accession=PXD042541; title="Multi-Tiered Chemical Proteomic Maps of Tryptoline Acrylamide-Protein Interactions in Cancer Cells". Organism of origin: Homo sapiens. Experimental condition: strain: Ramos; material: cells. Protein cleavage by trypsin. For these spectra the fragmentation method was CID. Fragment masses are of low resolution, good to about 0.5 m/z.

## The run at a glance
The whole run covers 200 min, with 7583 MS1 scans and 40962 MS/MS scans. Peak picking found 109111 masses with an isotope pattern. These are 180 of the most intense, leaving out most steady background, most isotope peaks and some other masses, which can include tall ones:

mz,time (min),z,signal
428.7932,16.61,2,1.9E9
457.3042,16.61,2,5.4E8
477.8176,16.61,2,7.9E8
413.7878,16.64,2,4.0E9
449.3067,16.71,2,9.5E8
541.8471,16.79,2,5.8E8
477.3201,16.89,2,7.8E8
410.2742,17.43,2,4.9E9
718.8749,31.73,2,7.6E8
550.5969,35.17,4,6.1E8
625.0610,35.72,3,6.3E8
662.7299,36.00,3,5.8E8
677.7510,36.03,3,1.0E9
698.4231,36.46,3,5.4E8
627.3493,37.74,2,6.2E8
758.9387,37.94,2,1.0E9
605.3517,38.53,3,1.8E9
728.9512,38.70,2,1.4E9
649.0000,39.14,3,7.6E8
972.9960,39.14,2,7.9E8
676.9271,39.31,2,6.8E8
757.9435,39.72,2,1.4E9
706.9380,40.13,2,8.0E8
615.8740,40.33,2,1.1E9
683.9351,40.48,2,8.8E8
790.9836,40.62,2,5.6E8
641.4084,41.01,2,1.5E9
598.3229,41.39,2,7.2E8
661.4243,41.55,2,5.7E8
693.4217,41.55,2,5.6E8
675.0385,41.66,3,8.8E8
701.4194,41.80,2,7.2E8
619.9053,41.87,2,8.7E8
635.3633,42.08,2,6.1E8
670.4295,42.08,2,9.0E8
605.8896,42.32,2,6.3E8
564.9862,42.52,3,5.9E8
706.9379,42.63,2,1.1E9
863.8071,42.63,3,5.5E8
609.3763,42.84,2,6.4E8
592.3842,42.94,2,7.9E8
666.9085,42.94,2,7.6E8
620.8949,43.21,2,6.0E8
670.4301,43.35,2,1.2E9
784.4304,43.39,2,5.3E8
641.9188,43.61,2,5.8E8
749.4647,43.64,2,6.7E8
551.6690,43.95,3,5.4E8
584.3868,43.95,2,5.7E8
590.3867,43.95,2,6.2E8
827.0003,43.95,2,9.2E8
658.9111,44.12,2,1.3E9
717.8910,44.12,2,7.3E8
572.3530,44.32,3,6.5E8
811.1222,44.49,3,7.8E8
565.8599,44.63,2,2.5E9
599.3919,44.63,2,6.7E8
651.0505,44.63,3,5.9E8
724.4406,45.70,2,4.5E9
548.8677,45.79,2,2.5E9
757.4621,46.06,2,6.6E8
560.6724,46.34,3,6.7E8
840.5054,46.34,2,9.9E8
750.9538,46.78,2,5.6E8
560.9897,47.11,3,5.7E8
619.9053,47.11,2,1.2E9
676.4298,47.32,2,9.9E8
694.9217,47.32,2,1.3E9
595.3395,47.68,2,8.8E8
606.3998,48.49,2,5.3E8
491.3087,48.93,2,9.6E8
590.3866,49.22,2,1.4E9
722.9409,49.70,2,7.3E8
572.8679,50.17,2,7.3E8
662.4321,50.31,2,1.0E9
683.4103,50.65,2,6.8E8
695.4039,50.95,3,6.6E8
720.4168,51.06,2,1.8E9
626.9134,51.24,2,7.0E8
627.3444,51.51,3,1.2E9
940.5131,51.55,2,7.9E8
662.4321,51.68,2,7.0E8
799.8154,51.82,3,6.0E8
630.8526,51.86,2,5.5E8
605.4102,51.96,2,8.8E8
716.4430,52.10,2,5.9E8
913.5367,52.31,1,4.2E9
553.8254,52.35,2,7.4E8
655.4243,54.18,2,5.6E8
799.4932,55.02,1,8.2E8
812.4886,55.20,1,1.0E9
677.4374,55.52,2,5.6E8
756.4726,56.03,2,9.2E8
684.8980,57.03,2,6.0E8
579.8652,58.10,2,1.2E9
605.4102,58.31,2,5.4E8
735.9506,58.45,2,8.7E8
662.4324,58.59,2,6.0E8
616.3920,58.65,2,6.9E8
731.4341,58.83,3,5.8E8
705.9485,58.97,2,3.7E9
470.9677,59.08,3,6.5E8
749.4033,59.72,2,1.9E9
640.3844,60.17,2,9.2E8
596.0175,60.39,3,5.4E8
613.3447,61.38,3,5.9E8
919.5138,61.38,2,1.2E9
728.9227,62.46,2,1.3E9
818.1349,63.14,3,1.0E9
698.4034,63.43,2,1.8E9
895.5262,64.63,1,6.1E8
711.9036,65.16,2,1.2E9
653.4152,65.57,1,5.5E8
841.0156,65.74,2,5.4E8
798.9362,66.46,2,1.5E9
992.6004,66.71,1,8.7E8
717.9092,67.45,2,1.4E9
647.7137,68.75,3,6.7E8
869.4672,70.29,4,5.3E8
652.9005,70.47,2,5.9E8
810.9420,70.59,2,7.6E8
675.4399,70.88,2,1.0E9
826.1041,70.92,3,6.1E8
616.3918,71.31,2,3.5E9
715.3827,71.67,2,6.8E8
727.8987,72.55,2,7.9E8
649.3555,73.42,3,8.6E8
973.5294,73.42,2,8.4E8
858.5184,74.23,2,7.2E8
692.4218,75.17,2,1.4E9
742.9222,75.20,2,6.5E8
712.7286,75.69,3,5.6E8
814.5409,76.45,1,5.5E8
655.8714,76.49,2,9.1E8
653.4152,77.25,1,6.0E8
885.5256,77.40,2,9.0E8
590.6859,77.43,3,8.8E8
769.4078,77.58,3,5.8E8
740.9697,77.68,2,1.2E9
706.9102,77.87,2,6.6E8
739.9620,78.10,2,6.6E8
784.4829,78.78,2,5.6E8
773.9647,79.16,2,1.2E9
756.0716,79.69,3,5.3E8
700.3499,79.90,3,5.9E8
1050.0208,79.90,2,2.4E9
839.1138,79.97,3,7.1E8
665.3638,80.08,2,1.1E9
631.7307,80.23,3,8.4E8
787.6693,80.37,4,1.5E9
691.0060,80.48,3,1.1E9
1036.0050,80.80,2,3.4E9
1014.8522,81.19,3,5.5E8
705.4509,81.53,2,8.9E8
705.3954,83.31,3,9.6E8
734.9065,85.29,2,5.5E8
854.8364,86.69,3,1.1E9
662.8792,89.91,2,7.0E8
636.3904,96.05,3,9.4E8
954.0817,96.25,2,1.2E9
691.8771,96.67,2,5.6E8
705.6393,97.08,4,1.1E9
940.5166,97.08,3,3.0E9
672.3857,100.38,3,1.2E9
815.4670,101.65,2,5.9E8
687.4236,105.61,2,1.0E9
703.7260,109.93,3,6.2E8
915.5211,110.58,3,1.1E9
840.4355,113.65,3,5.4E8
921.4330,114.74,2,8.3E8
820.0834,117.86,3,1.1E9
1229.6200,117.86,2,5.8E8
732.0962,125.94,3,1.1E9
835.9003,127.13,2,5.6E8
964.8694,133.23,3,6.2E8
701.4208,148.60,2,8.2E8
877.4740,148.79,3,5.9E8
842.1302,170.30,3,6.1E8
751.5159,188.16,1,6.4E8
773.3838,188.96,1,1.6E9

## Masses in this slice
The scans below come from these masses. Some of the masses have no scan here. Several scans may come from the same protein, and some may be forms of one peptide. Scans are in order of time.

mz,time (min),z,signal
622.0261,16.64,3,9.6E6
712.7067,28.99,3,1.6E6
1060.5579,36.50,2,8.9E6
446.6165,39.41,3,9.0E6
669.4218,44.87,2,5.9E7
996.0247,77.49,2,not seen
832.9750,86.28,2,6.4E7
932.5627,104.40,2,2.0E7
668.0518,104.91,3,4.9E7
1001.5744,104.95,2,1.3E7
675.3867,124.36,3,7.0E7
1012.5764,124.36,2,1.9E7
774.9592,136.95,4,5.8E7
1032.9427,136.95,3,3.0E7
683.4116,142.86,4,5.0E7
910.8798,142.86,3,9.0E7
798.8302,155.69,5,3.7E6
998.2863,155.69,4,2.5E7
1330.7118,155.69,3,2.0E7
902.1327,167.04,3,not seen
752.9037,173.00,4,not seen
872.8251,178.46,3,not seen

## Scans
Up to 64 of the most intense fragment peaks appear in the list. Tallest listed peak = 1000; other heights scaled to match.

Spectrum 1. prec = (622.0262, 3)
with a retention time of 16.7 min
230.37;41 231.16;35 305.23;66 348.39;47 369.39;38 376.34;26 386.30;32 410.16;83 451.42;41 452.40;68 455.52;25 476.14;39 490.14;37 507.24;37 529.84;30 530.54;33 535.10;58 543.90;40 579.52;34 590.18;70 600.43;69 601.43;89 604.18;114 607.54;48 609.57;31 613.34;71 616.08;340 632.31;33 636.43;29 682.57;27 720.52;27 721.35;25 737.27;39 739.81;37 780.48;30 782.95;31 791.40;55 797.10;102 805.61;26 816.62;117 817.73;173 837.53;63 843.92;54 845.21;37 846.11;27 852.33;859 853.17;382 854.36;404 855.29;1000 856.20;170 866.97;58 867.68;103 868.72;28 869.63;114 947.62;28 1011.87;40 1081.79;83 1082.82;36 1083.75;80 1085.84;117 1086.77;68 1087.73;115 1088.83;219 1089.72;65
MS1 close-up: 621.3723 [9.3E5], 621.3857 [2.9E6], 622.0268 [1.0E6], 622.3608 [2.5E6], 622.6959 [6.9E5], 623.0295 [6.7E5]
Fragment assignments: 410.16 y4(2+); 601.43 b4; 616.08 prec-H2O(3+); 632.31 y8(2+); 797.10 b10(2+); 947.62 y5
Likeliest peptide: (tmtpro)-GPAASTQEK(tmtpro)NPR
Match confidence: 0.90
Other candidates: none in contention
Protein: Condensin complex subunit 1 (NCAPD2, Q15021)

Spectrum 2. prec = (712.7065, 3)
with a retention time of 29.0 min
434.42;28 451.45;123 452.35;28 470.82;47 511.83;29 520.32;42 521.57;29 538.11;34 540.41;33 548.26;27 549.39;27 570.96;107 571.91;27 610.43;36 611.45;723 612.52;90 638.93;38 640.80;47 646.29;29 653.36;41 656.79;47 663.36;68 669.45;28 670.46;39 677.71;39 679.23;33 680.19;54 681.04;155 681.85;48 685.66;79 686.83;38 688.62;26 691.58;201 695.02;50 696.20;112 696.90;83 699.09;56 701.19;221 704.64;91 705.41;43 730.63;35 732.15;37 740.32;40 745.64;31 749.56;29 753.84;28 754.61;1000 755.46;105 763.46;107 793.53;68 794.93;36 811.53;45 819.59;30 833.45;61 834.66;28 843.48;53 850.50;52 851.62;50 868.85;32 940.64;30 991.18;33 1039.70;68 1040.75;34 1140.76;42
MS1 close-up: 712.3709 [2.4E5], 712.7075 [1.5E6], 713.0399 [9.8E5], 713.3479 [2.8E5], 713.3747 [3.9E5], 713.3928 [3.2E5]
Fragment assignments: 451.45 y1; 452.35 y1 iso1; 570.96 b8(2+); 611.45 y2; 612.52 y2 iso1; 754.61 b12-H2O(2+); 763.46 b12(2+); 811.53 y4; 940.64 b6; 1039.70 b7; 1040.75 b7 iso1; 1140.76 b8
Likeliest peptide: (tmtpro)-ESTGNM(ox)VTGQTVC(cam)K(tmtpro)
Match confidence: 0.99
Other candidates: none in contention
Protein: Condensin complex subunit 1 (NCAPD2, Q15021)

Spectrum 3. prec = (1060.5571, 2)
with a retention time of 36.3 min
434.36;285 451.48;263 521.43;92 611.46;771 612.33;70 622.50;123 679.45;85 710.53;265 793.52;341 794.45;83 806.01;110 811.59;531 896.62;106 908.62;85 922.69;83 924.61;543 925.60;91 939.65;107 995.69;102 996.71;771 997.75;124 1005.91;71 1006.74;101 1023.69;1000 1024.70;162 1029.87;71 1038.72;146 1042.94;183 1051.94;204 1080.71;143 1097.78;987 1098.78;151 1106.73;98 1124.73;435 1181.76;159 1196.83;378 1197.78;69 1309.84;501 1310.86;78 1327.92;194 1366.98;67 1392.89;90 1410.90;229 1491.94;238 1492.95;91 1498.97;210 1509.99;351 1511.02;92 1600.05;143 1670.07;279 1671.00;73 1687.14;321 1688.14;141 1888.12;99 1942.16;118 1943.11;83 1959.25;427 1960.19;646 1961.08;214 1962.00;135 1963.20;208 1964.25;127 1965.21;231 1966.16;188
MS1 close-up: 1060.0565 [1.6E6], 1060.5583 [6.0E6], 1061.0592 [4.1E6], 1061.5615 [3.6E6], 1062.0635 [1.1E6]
Compared with scan 2, the neutral mass is about 16.00 Da lighter. The peaks in common include that scan's y1, y2 and y4. Shifted by that mass: scan 2's b6 to 924.61, b7 to 1023.69, b8 to 1124.73.
Fragment assignments: 434.36 b1; 451.48 y1; 521.43 b2; 611.46 y2; 612.33 y2 iso1; 622.50 b3; 679.45 b4; 710.53 y3; 793.52 b5; 794.45 b5 iso1; 811.59 y4; 896.62 a6; 922.69 y5-NH3; 924.61 b6; 925.60 b6 iso1; 939.65 y5; 995.69 a7; 996.71 y6; 997.75 y6 iso1; 1006.74 b7-NH3; 1023.69 b7; 1024.70 b7 iso1; 1051.94 prec-H2O(2+); 1080.71 y7-NH3; 1097.78 y7; 1098.78 y7 iso1; 1106.73 b8-H2O; 1124.73 b8; 1181.76 b9; 1196.83 y8; 1197.78 y8 iso1; 1309.84 b10; 1327.92 y9; 1392.89 b11-H2O; 1410.90 b11; 1491.94 b12-H2O; 1492.95 b12-H2O iso1; 1498.97 y11; 1509.99 b12; 1511.02 b12 iso1; 1600.05 y12; 1670.07 b13 or y13-NH3; 1687.14 y13; 1688.14 y13 iso1
Likeliest peptide: (tmtpro)-ESTGNMVTGQTVC(cam)K(tmtpro)
Match confidence: 0.99
Other candidates: none in contention
Protein: Condensin complex subunit 1 (NCAPD2, Q15021)

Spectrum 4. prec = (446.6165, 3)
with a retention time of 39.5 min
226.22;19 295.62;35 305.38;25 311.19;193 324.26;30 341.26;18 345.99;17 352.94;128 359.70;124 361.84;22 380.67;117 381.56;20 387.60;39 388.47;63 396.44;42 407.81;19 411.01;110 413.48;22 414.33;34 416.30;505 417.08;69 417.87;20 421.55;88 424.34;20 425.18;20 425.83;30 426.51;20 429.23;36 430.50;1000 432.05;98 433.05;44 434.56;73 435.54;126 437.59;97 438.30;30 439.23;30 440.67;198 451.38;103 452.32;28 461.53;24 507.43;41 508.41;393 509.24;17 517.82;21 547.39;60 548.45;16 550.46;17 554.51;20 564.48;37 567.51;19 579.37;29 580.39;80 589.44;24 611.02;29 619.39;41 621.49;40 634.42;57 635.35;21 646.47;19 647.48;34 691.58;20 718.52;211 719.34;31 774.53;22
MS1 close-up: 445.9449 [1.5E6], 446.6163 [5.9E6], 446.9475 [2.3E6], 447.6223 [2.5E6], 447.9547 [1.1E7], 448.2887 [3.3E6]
Fragment assignments: 359.70 y4(2+) or b4(2+); 435.54 b6-H2O(2+); 440.67 prec-H2O(3+); 451.38 y1; 452.32 y1 iso1; 564.48 y2; 621.49 y3; 718.52 y4; 719.34 y4 iso1; 774.53 b5
Likeliest peptide: (tmtpro)-SIDPGLK(tmtpro)
Match confidence: 0.60
Other candidates: (tmtpro)-SLDPGLK(tmtpro) [0.35]
The sequence fits with Ile and with Leu.
Protein: Condensin complex subunit 1 (NCAPD2, Q15021) (or a close relative)

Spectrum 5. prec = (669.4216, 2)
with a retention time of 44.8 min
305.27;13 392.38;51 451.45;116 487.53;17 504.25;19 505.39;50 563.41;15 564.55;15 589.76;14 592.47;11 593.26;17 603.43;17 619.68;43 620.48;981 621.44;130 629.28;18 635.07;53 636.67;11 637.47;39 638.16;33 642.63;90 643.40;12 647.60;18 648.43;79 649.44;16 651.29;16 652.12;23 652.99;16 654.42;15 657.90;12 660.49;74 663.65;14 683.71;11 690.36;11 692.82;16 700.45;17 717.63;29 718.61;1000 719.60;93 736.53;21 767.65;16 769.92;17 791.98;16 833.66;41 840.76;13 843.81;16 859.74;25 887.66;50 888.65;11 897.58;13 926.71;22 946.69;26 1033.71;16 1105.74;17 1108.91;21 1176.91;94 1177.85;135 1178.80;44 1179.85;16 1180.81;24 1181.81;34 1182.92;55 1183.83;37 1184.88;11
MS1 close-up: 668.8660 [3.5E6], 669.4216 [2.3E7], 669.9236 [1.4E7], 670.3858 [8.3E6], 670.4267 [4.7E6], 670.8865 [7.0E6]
Fragment assignments: 392.38 b1; 451.45 y1; 505.39 b2; 620.48 b3; 660.49 prec-H2O(2+); 717.63 b4; 718.61 y4; 719.60 y4 iso1; 833.66 y5; 859.74 a6; 887.66 b6; 888.65 b6 iso1; 946.69 y6
Likeliest peptide: (tmtpro)-SIDPGLK(tmtpro)
Match confidence: 0.60
Other candidates: (tmtpro)-SLDPGLK(tmtpro) [0.40]
The sequence fits with Ile and with Leu.
Protein: Condensin complex subunit 1 (NCAPD2, Q15021) (or a close relative)

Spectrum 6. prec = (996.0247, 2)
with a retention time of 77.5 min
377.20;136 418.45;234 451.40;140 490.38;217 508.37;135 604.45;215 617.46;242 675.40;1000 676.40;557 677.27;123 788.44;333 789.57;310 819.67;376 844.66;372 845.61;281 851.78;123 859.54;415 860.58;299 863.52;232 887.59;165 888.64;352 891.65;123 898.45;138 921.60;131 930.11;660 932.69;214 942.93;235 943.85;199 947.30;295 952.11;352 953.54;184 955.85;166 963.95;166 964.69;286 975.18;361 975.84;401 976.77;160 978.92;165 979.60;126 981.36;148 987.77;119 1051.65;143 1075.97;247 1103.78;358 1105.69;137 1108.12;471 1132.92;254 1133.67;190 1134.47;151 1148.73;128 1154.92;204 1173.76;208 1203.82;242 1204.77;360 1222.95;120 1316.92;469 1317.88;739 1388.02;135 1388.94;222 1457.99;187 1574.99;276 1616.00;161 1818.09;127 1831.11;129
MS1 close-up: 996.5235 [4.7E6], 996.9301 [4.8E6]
Fragment assignments: 377.20 y3; 418.45 b1; 490.38 y4; 604.45 y5; 617.46 b3; 675.40 y6; 676.40 y6 iso1; 788.44 y7; 844.66 b5; 851.78 b13(2+); 859.54 y8; 979.60 y9-NH3; 1132.92 b7; 1203.82 b8; 1316.92 b9; 1388.02 b10
Likeliest peptide: (tmtpro)-LAQQVC(triox)HAIANISDR
Match confidence: 0.85
Other candidates: anything else [0.15]
Protein: Condensin complex subunit 1 (NCAPD2, Q15021)

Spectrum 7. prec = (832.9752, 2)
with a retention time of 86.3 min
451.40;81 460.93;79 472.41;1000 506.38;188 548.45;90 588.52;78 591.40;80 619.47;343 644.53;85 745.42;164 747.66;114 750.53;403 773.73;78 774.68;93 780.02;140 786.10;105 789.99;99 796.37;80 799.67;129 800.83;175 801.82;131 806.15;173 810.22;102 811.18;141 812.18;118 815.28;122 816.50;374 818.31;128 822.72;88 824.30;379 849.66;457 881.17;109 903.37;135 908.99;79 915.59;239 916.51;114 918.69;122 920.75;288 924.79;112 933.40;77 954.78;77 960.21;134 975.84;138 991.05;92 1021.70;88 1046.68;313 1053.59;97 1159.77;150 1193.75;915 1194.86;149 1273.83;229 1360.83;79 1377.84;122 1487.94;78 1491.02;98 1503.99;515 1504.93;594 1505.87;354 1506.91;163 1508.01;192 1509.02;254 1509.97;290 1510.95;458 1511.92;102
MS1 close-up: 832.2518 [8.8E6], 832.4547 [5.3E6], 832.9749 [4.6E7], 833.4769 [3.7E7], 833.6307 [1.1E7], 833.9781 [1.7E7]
Fragment assignments: 472.41 y4; 506.38 b2; 591.40 a3; 619.47 b3; 644.53 y6; 745.42 y7; 750.53 b4; 816.50 y8; 824.30 prec-H2O(2+); 849.66 b5; 915.59 y9; 916.51 y9 iso1; 920.75 b6; 1021.70 b7; 1046.68 y10; 1159.77 y11; 1193.75 b9; 1194.86 b9 iso1; 1273.83 y12; 1360.83 b11-NH3; 1377.84 b11; 1491.02 b12
Likeliest peptide: (tmtpro)-SNLMVATGDLAIR
Match confidence: 0.99
Other candidates: none in contention
Protein: Condensin complex subunit 1 (NCAPD2, Q15021)

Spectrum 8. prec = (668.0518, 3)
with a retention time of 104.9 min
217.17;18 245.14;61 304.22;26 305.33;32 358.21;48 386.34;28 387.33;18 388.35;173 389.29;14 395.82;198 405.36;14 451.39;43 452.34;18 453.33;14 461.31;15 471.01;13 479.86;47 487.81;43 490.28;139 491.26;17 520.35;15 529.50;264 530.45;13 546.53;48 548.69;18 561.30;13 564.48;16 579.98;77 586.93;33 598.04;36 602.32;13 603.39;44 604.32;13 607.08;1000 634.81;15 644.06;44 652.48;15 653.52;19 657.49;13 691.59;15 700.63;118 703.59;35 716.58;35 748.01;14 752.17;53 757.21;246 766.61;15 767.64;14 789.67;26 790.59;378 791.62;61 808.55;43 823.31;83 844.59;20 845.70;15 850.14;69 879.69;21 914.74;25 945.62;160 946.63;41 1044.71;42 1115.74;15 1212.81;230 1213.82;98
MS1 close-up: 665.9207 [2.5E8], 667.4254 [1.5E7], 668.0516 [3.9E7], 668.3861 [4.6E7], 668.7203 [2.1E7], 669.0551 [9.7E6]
Fragment assignments: 245.14 b2; 304.22 y2; 358.21 b3; 395.82 b4(2+); 479.86 b6(2+); 490.28 y3; 491.26 y3 iso1; 529.50 b7(2+); 579.98 b8(2+); 598.04 y10-H2O(2+); 603.39 y4; 604.32 y4 iso1; 607.08 y10(2+); 644.06 b9(2+); 700.63 b10(2+); 716.58 y5; 757.21 b11(2+); 790.59 b4; 791.62 b4 iso1; 823.31 y11(2+); 844.59 y6; 850.14 b12(2+); 879.69 y12(2+); 914.74 b13(2+); 945.62 y7; 946.63 y7 iso1; 1044.71 y8; 1212.81 y10; 1213.82 y10 iso1
Likeliest peptide: DELK(tmtpro)PAVTQLLWER
Match confidence: 0.99
Other candidates: none in contention
Protein: Condensin complex subunit 1 (NCAPD2, Q15021)

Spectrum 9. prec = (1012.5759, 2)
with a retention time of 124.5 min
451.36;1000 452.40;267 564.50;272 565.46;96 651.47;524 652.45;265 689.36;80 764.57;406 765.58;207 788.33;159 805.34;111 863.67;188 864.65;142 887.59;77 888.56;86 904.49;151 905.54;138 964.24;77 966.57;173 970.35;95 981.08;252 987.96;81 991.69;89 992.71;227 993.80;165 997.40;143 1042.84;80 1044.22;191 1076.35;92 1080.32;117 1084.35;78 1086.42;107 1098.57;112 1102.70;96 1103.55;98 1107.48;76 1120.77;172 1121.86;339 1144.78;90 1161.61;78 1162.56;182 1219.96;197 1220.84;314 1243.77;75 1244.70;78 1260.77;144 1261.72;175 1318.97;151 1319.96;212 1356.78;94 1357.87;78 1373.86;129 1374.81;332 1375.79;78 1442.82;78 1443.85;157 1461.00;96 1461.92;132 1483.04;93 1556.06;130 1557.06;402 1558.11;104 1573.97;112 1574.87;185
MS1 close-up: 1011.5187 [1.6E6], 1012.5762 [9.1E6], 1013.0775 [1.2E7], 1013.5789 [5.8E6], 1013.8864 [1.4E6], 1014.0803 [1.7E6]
Fragment assignments: 451.36 y1; 452.40 y1 iso1; 564.50 y2; 565.46 y2 iso1; 651.47 y3; 652.45 y3 iso1; 689.36 b7-NH3; 764.57 y4; 765.58 y4 iso1; 863.67 y5; 887.59 b9-NH3; 904.49 b9; 992.71 y6; 993.80 y6 iso1; 1120.77 y7; 1161.61 b11; 1219.96 y8; 1243.77 b12-NH3; 1260.77 b12; 1318.97 y9; 1356.78 b13-NH3; 1357.87 b13-NH3 iso1; 1373.86 b13; 1442.82 b14-H2O; 1443.85 b14-NH3; 1573.97 b15
Likeliest peptide: SGGVNQYVVQEVLSIK(tmtpro)
Match confidence: 0.99
Other candidates: none in contention
Protein: Condensin complex subunit 1 (NCAPD2, Q15021)

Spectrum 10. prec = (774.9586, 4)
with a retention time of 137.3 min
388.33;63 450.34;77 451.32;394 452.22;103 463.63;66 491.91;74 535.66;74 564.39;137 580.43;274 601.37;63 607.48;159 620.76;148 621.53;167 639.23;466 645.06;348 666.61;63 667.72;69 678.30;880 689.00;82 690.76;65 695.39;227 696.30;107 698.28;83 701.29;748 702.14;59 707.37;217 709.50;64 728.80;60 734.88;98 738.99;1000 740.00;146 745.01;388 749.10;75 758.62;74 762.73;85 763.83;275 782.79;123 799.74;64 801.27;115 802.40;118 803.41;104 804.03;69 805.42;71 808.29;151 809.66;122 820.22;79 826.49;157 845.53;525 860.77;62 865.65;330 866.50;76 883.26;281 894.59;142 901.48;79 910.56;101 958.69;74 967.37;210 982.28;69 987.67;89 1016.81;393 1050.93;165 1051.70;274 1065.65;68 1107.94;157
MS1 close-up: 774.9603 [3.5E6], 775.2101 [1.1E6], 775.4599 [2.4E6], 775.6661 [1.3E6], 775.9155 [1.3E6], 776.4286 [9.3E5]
Fragment assignments: 451.32 y1; 452.22 y1 iso1; 580.43 y2; 689.00 b8(2+); 695.39 y3; 696.30 y3 iso1; 802.40 b10(2+); 804.03 y12(2+); 808.29 y4; 865.65 y5; 866.50 y5 iso1; 910.56 b12(2+); 967.37 b13(2+); 1016.81 b14(2+); 1065.65 y7
Likeliest peptide: (tmtpro)-GK(tmtpro)PEIVGSNLDTLVSIGLDEK(tmtpro)
Match confidence: 0.99
Other candidates: none in contention
Protein: Condensin complex subunit 1 (NCAPD2, Q15021)

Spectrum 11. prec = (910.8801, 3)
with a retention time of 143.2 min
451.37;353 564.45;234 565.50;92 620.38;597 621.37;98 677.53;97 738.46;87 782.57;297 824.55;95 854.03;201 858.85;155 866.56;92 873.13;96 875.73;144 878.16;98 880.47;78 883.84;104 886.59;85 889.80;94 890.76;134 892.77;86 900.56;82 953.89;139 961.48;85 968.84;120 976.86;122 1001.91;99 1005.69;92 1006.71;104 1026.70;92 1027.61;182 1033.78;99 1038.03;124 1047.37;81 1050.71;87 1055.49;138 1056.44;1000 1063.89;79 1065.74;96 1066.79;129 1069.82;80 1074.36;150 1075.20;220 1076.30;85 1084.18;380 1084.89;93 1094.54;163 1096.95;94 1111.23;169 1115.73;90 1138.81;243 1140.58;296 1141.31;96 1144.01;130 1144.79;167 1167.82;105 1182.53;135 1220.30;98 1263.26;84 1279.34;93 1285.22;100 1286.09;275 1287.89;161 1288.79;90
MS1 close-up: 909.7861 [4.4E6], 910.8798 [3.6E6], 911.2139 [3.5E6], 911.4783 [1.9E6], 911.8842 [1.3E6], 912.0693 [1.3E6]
Fragment assignments: 451.37 y1; 564.45 y2; 565.50 y2 iso1; 620.38 b3; 621.37 b3 iso1; 677.53 y3; 782.57 b9(2+); 824.55 y4; 880.47 b11-H2O(2+); 889.80 b11(2+); 1027.61 b13(2+); 1056.44 y13(2+); 1066.79 y6; 1075.20 b14-H2O(2+); 1084.18 b14(2+); 1167.82 y7
Likeliest peptide: (tmtpro)-SIDPGLK(tmtpro)EDTLQ(deam)FLIK(tmtpro)
Match confidence: 0.90
Other candidates: none in contention
Protein: Condensin complex subunit 1 (NCAPD2, Q15021)

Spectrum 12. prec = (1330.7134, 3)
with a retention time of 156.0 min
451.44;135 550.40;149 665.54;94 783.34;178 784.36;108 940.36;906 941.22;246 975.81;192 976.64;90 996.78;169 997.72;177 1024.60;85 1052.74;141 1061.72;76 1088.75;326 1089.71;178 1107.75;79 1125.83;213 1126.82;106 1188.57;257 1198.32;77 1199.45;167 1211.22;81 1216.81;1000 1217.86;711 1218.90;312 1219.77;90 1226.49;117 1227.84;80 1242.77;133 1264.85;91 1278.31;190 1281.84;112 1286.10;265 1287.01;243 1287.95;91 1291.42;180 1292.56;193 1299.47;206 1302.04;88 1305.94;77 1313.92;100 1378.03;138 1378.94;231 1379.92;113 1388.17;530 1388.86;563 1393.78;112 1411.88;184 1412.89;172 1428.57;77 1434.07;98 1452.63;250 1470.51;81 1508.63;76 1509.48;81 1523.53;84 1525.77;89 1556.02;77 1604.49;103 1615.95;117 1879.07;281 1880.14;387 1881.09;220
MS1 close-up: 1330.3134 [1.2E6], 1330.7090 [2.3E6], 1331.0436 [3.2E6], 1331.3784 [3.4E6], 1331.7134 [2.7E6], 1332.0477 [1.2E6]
Fragment assignments: 451.44 y1; 550.40 y2; 665.54 y3; 940.36 y14(2+); 975.81 b6; 976.64 b6 iso1; 996.78 y15(2+) or y6; 1088.75 b7; 1089.71 b7 iso1; 1107.75 y7-H2O; 1125.83 y17(2+) or y7; 1216.81 b8; 1217.86 b8 iso1; 1378.94 y22-H2O(2+); 1388.17 y22(2+); 1393.78 y10-H2O; 1411.88 y10; 1412.89 y10 iso1; 1508.63 y24(2+); 1556.02 y25-H2O(2+); 1879.07 y14; 1880.14 y14 iso1
Likeliest peptide: (tmtpro)-STLQQLLQLPQGEEEIPEQIANTETTEDVK(tmtpro)
Match confidence: 0.90
Other candidates: none in contention
Protein: Condensin complex subunit 1 (NCAPD2, Q15021)

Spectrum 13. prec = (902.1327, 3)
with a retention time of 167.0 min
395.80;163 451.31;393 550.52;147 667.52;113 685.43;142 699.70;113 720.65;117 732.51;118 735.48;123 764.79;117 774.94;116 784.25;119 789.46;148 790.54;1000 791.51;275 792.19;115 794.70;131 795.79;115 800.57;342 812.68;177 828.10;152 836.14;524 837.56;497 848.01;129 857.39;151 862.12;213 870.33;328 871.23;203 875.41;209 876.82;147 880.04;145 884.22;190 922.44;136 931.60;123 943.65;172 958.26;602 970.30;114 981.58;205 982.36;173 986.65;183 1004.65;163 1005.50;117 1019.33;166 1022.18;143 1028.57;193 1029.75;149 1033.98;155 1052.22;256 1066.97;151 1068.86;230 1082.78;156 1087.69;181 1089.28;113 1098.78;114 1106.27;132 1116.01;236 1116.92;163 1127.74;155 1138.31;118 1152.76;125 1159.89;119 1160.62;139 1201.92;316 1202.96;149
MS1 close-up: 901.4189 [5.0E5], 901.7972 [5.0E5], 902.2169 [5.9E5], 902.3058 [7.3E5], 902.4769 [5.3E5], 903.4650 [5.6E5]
Fragment assignments: 451.31 y1; 685.43 b8; 790.54 y4; 791.51 y4 iso1; 800.57 b15(2+) or b9; 836.14 b16(2+); 958.26 b18(2+); 1087.69 y7-H2O; 1127.74 b21(2+)
Likeliest peptide: TAAASAVLDPEEEWEAMLPELK(tmtpro)
Match confidence: 0.80
Other candidates: anything else [0.20]
Protein: Condensin complex subunit 1 (NCAPD2, Q15021), if the peptide is right

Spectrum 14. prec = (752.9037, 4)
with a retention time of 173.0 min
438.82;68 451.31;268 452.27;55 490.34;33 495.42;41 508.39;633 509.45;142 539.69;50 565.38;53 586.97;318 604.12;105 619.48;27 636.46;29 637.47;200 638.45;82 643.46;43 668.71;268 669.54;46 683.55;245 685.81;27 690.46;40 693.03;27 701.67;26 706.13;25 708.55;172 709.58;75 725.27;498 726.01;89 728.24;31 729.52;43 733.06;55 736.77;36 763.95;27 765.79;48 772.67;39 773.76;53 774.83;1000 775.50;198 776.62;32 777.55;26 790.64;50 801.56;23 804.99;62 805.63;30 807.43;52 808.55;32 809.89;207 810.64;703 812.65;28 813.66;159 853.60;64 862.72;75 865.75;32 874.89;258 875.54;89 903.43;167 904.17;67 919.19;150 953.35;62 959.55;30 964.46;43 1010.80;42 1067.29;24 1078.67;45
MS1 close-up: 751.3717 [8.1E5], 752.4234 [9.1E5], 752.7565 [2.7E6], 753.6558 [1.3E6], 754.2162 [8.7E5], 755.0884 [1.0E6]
Fragment assignments: 451.31 y1; 619.48 b4; 775.50 y10(2+); 790.64 y4; 903.43 y5
Likeliest peptide: (tmtpro)-TAAASAVLDPEEEWEAMLPELK(tmtpro)
Match confidence: 0.99
Other candidates: none in contention
Protein: Condensin complex subunit 1 (NCAPD2, Q15021)

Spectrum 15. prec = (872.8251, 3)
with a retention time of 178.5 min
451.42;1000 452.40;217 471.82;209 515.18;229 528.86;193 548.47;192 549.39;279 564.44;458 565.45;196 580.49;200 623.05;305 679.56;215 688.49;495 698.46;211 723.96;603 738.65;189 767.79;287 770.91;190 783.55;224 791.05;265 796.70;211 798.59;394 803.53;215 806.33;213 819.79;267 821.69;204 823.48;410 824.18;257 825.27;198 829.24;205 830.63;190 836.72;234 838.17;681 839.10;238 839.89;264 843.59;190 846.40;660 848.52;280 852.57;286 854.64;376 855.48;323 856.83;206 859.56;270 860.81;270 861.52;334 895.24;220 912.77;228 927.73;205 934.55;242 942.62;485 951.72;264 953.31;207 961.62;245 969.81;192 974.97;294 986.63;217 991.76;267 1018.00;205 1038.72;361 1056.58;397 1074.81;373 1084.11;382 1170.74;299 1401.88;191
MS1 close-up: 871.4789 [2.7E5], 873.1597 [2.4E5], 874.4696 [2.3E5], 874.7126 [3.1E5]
Fragment assignments: 451.42 y1; 452.40 y1 iso1; 471.82 y5(2+); 528.86 y6(2+); 623.05 b9-H2O(2+); 679.56 b10-H2O(2+); 688.49 b10(2+); 698.46 y3; 723.96 b11(2+); 829.24 b13-H2O(2+); 830.63 y12(2+); 838.17 b13(2+); 942.62 y5; 1056.58 y6; 1074.81 b17-H2O(2+); 1170.74 y7
Likeliest peptide: (tmtpro)-NAIQLLASFLANNPFSC(cam)K(tmtpro)
Match confidence: 0.90
Other candidates: none in contention
Protein: Condensin complex subunit 1 (NCAPD2, Q15021)

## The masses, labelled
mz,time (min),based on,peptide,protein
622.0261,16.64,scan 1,(tmtpro)-GPAASTQEK(tmtpro)NPR,NCAPD2
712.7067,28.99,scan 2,(tmtpro)-ESTGNM(ox)VTGQTVC(cam)K(tmtpro),NCAPD2
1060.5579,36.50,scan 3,(tmtpro)-ESTGNMVTGQTVC(cam)K(tmtpro),NCAPD2
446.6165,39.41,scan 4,(tmtpro)-SIDPGLK(tmtpro) (I or L uncertain),NCAPD2 (or a close relative)
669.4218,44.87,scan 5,(tmtpro)-SIDPGLK(tmtpro) (I or L uncertain),NCAPD2 (or a close relative)
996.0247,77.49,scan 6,(tmtpro)-LAQQVC(triox)HAIANISDR,NCAPD2
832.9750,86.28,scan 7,(tmtpro)-SNLMVATGDLAIR,NCAPD2
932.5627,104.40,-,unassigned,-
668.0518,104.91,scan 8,DELK(tmtpro)PAVTQLLWER,NCAPD2
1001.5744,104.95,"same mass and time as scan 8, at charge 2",DELK(tmtpro)PAVTQLLWER,NCAPD2
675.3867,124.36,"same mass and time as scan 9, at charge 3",SGGVNQYVVQEVLSIK(tmtpro),NCAPD2
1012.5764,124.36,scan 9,SGGVNQYVVQEVLSIK(tmtpro),NCAPD2
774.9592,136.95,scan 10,(tmtpro)-GK(tmtpro)PEIVGSNLDTLVSIGLDEK(tmtpro),NCAPD2
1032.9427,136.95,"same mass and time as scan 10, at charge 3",(tmtpro)-GK(tmtpro)PEIVGSNLDTLVSIGLDEK(tmtpro),NCAPD2
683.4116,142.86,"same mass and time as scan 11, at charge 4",(tmtpro)-SIDPGLK(tmtpro)EDTLQ(deam)FLIK(tmtpro),NCAPD2
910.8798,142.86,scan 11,(tmtpro)-SIDPGLK(tmtpro)EDTLQ(deam)FLIK(tmtpro),NCAPD2
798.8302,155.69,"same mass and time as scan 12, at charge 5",(tmtpro)-STLQQLLQLPQGEEEIPEQIANTETTEDVK(tmtpro),NCAPD2
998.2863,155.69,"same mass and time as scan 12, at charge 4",(tmtpro)-STLQQLLQLPQGEEEIPEQIANTETTEDVK(tmtpro),NCAPD2
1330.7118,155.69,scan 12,(tmtpro)-STLQQLLQLPQGEEEIPEQIANTETTEDVK(tmtpro),NCAPD2
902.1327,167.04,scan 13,TAAASAVLDPEEEWEAMLPELK(tmtpro) (uncertain),"NCAPD2, if the peptide is right"
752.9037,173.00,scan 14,(tmtpro)-TAAASAVLDPEEEWEAMLPELK(tmtpro),NCAPD2
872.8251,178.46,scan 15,(tmtpro)-NAIQLLASFLANNPFSC(cam)K(tmtpro),NCAPD2

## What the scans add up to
- Scans 1, 2, 3, 4, 5, 6, 7, 8, 9, 10, 11, 12, 14 and 15: 12 peptides of Condensin complex subunit 1 (NCAPD2, Q15021). These scans cover residues 20-35, 72-87, 423-440, 466-517, 572-597, 746-759, 784-804, 811-825 and 1073-1085 of its 1401 residues. 1 of the peptides could also come from a close relative. Scan 13 may belong here too.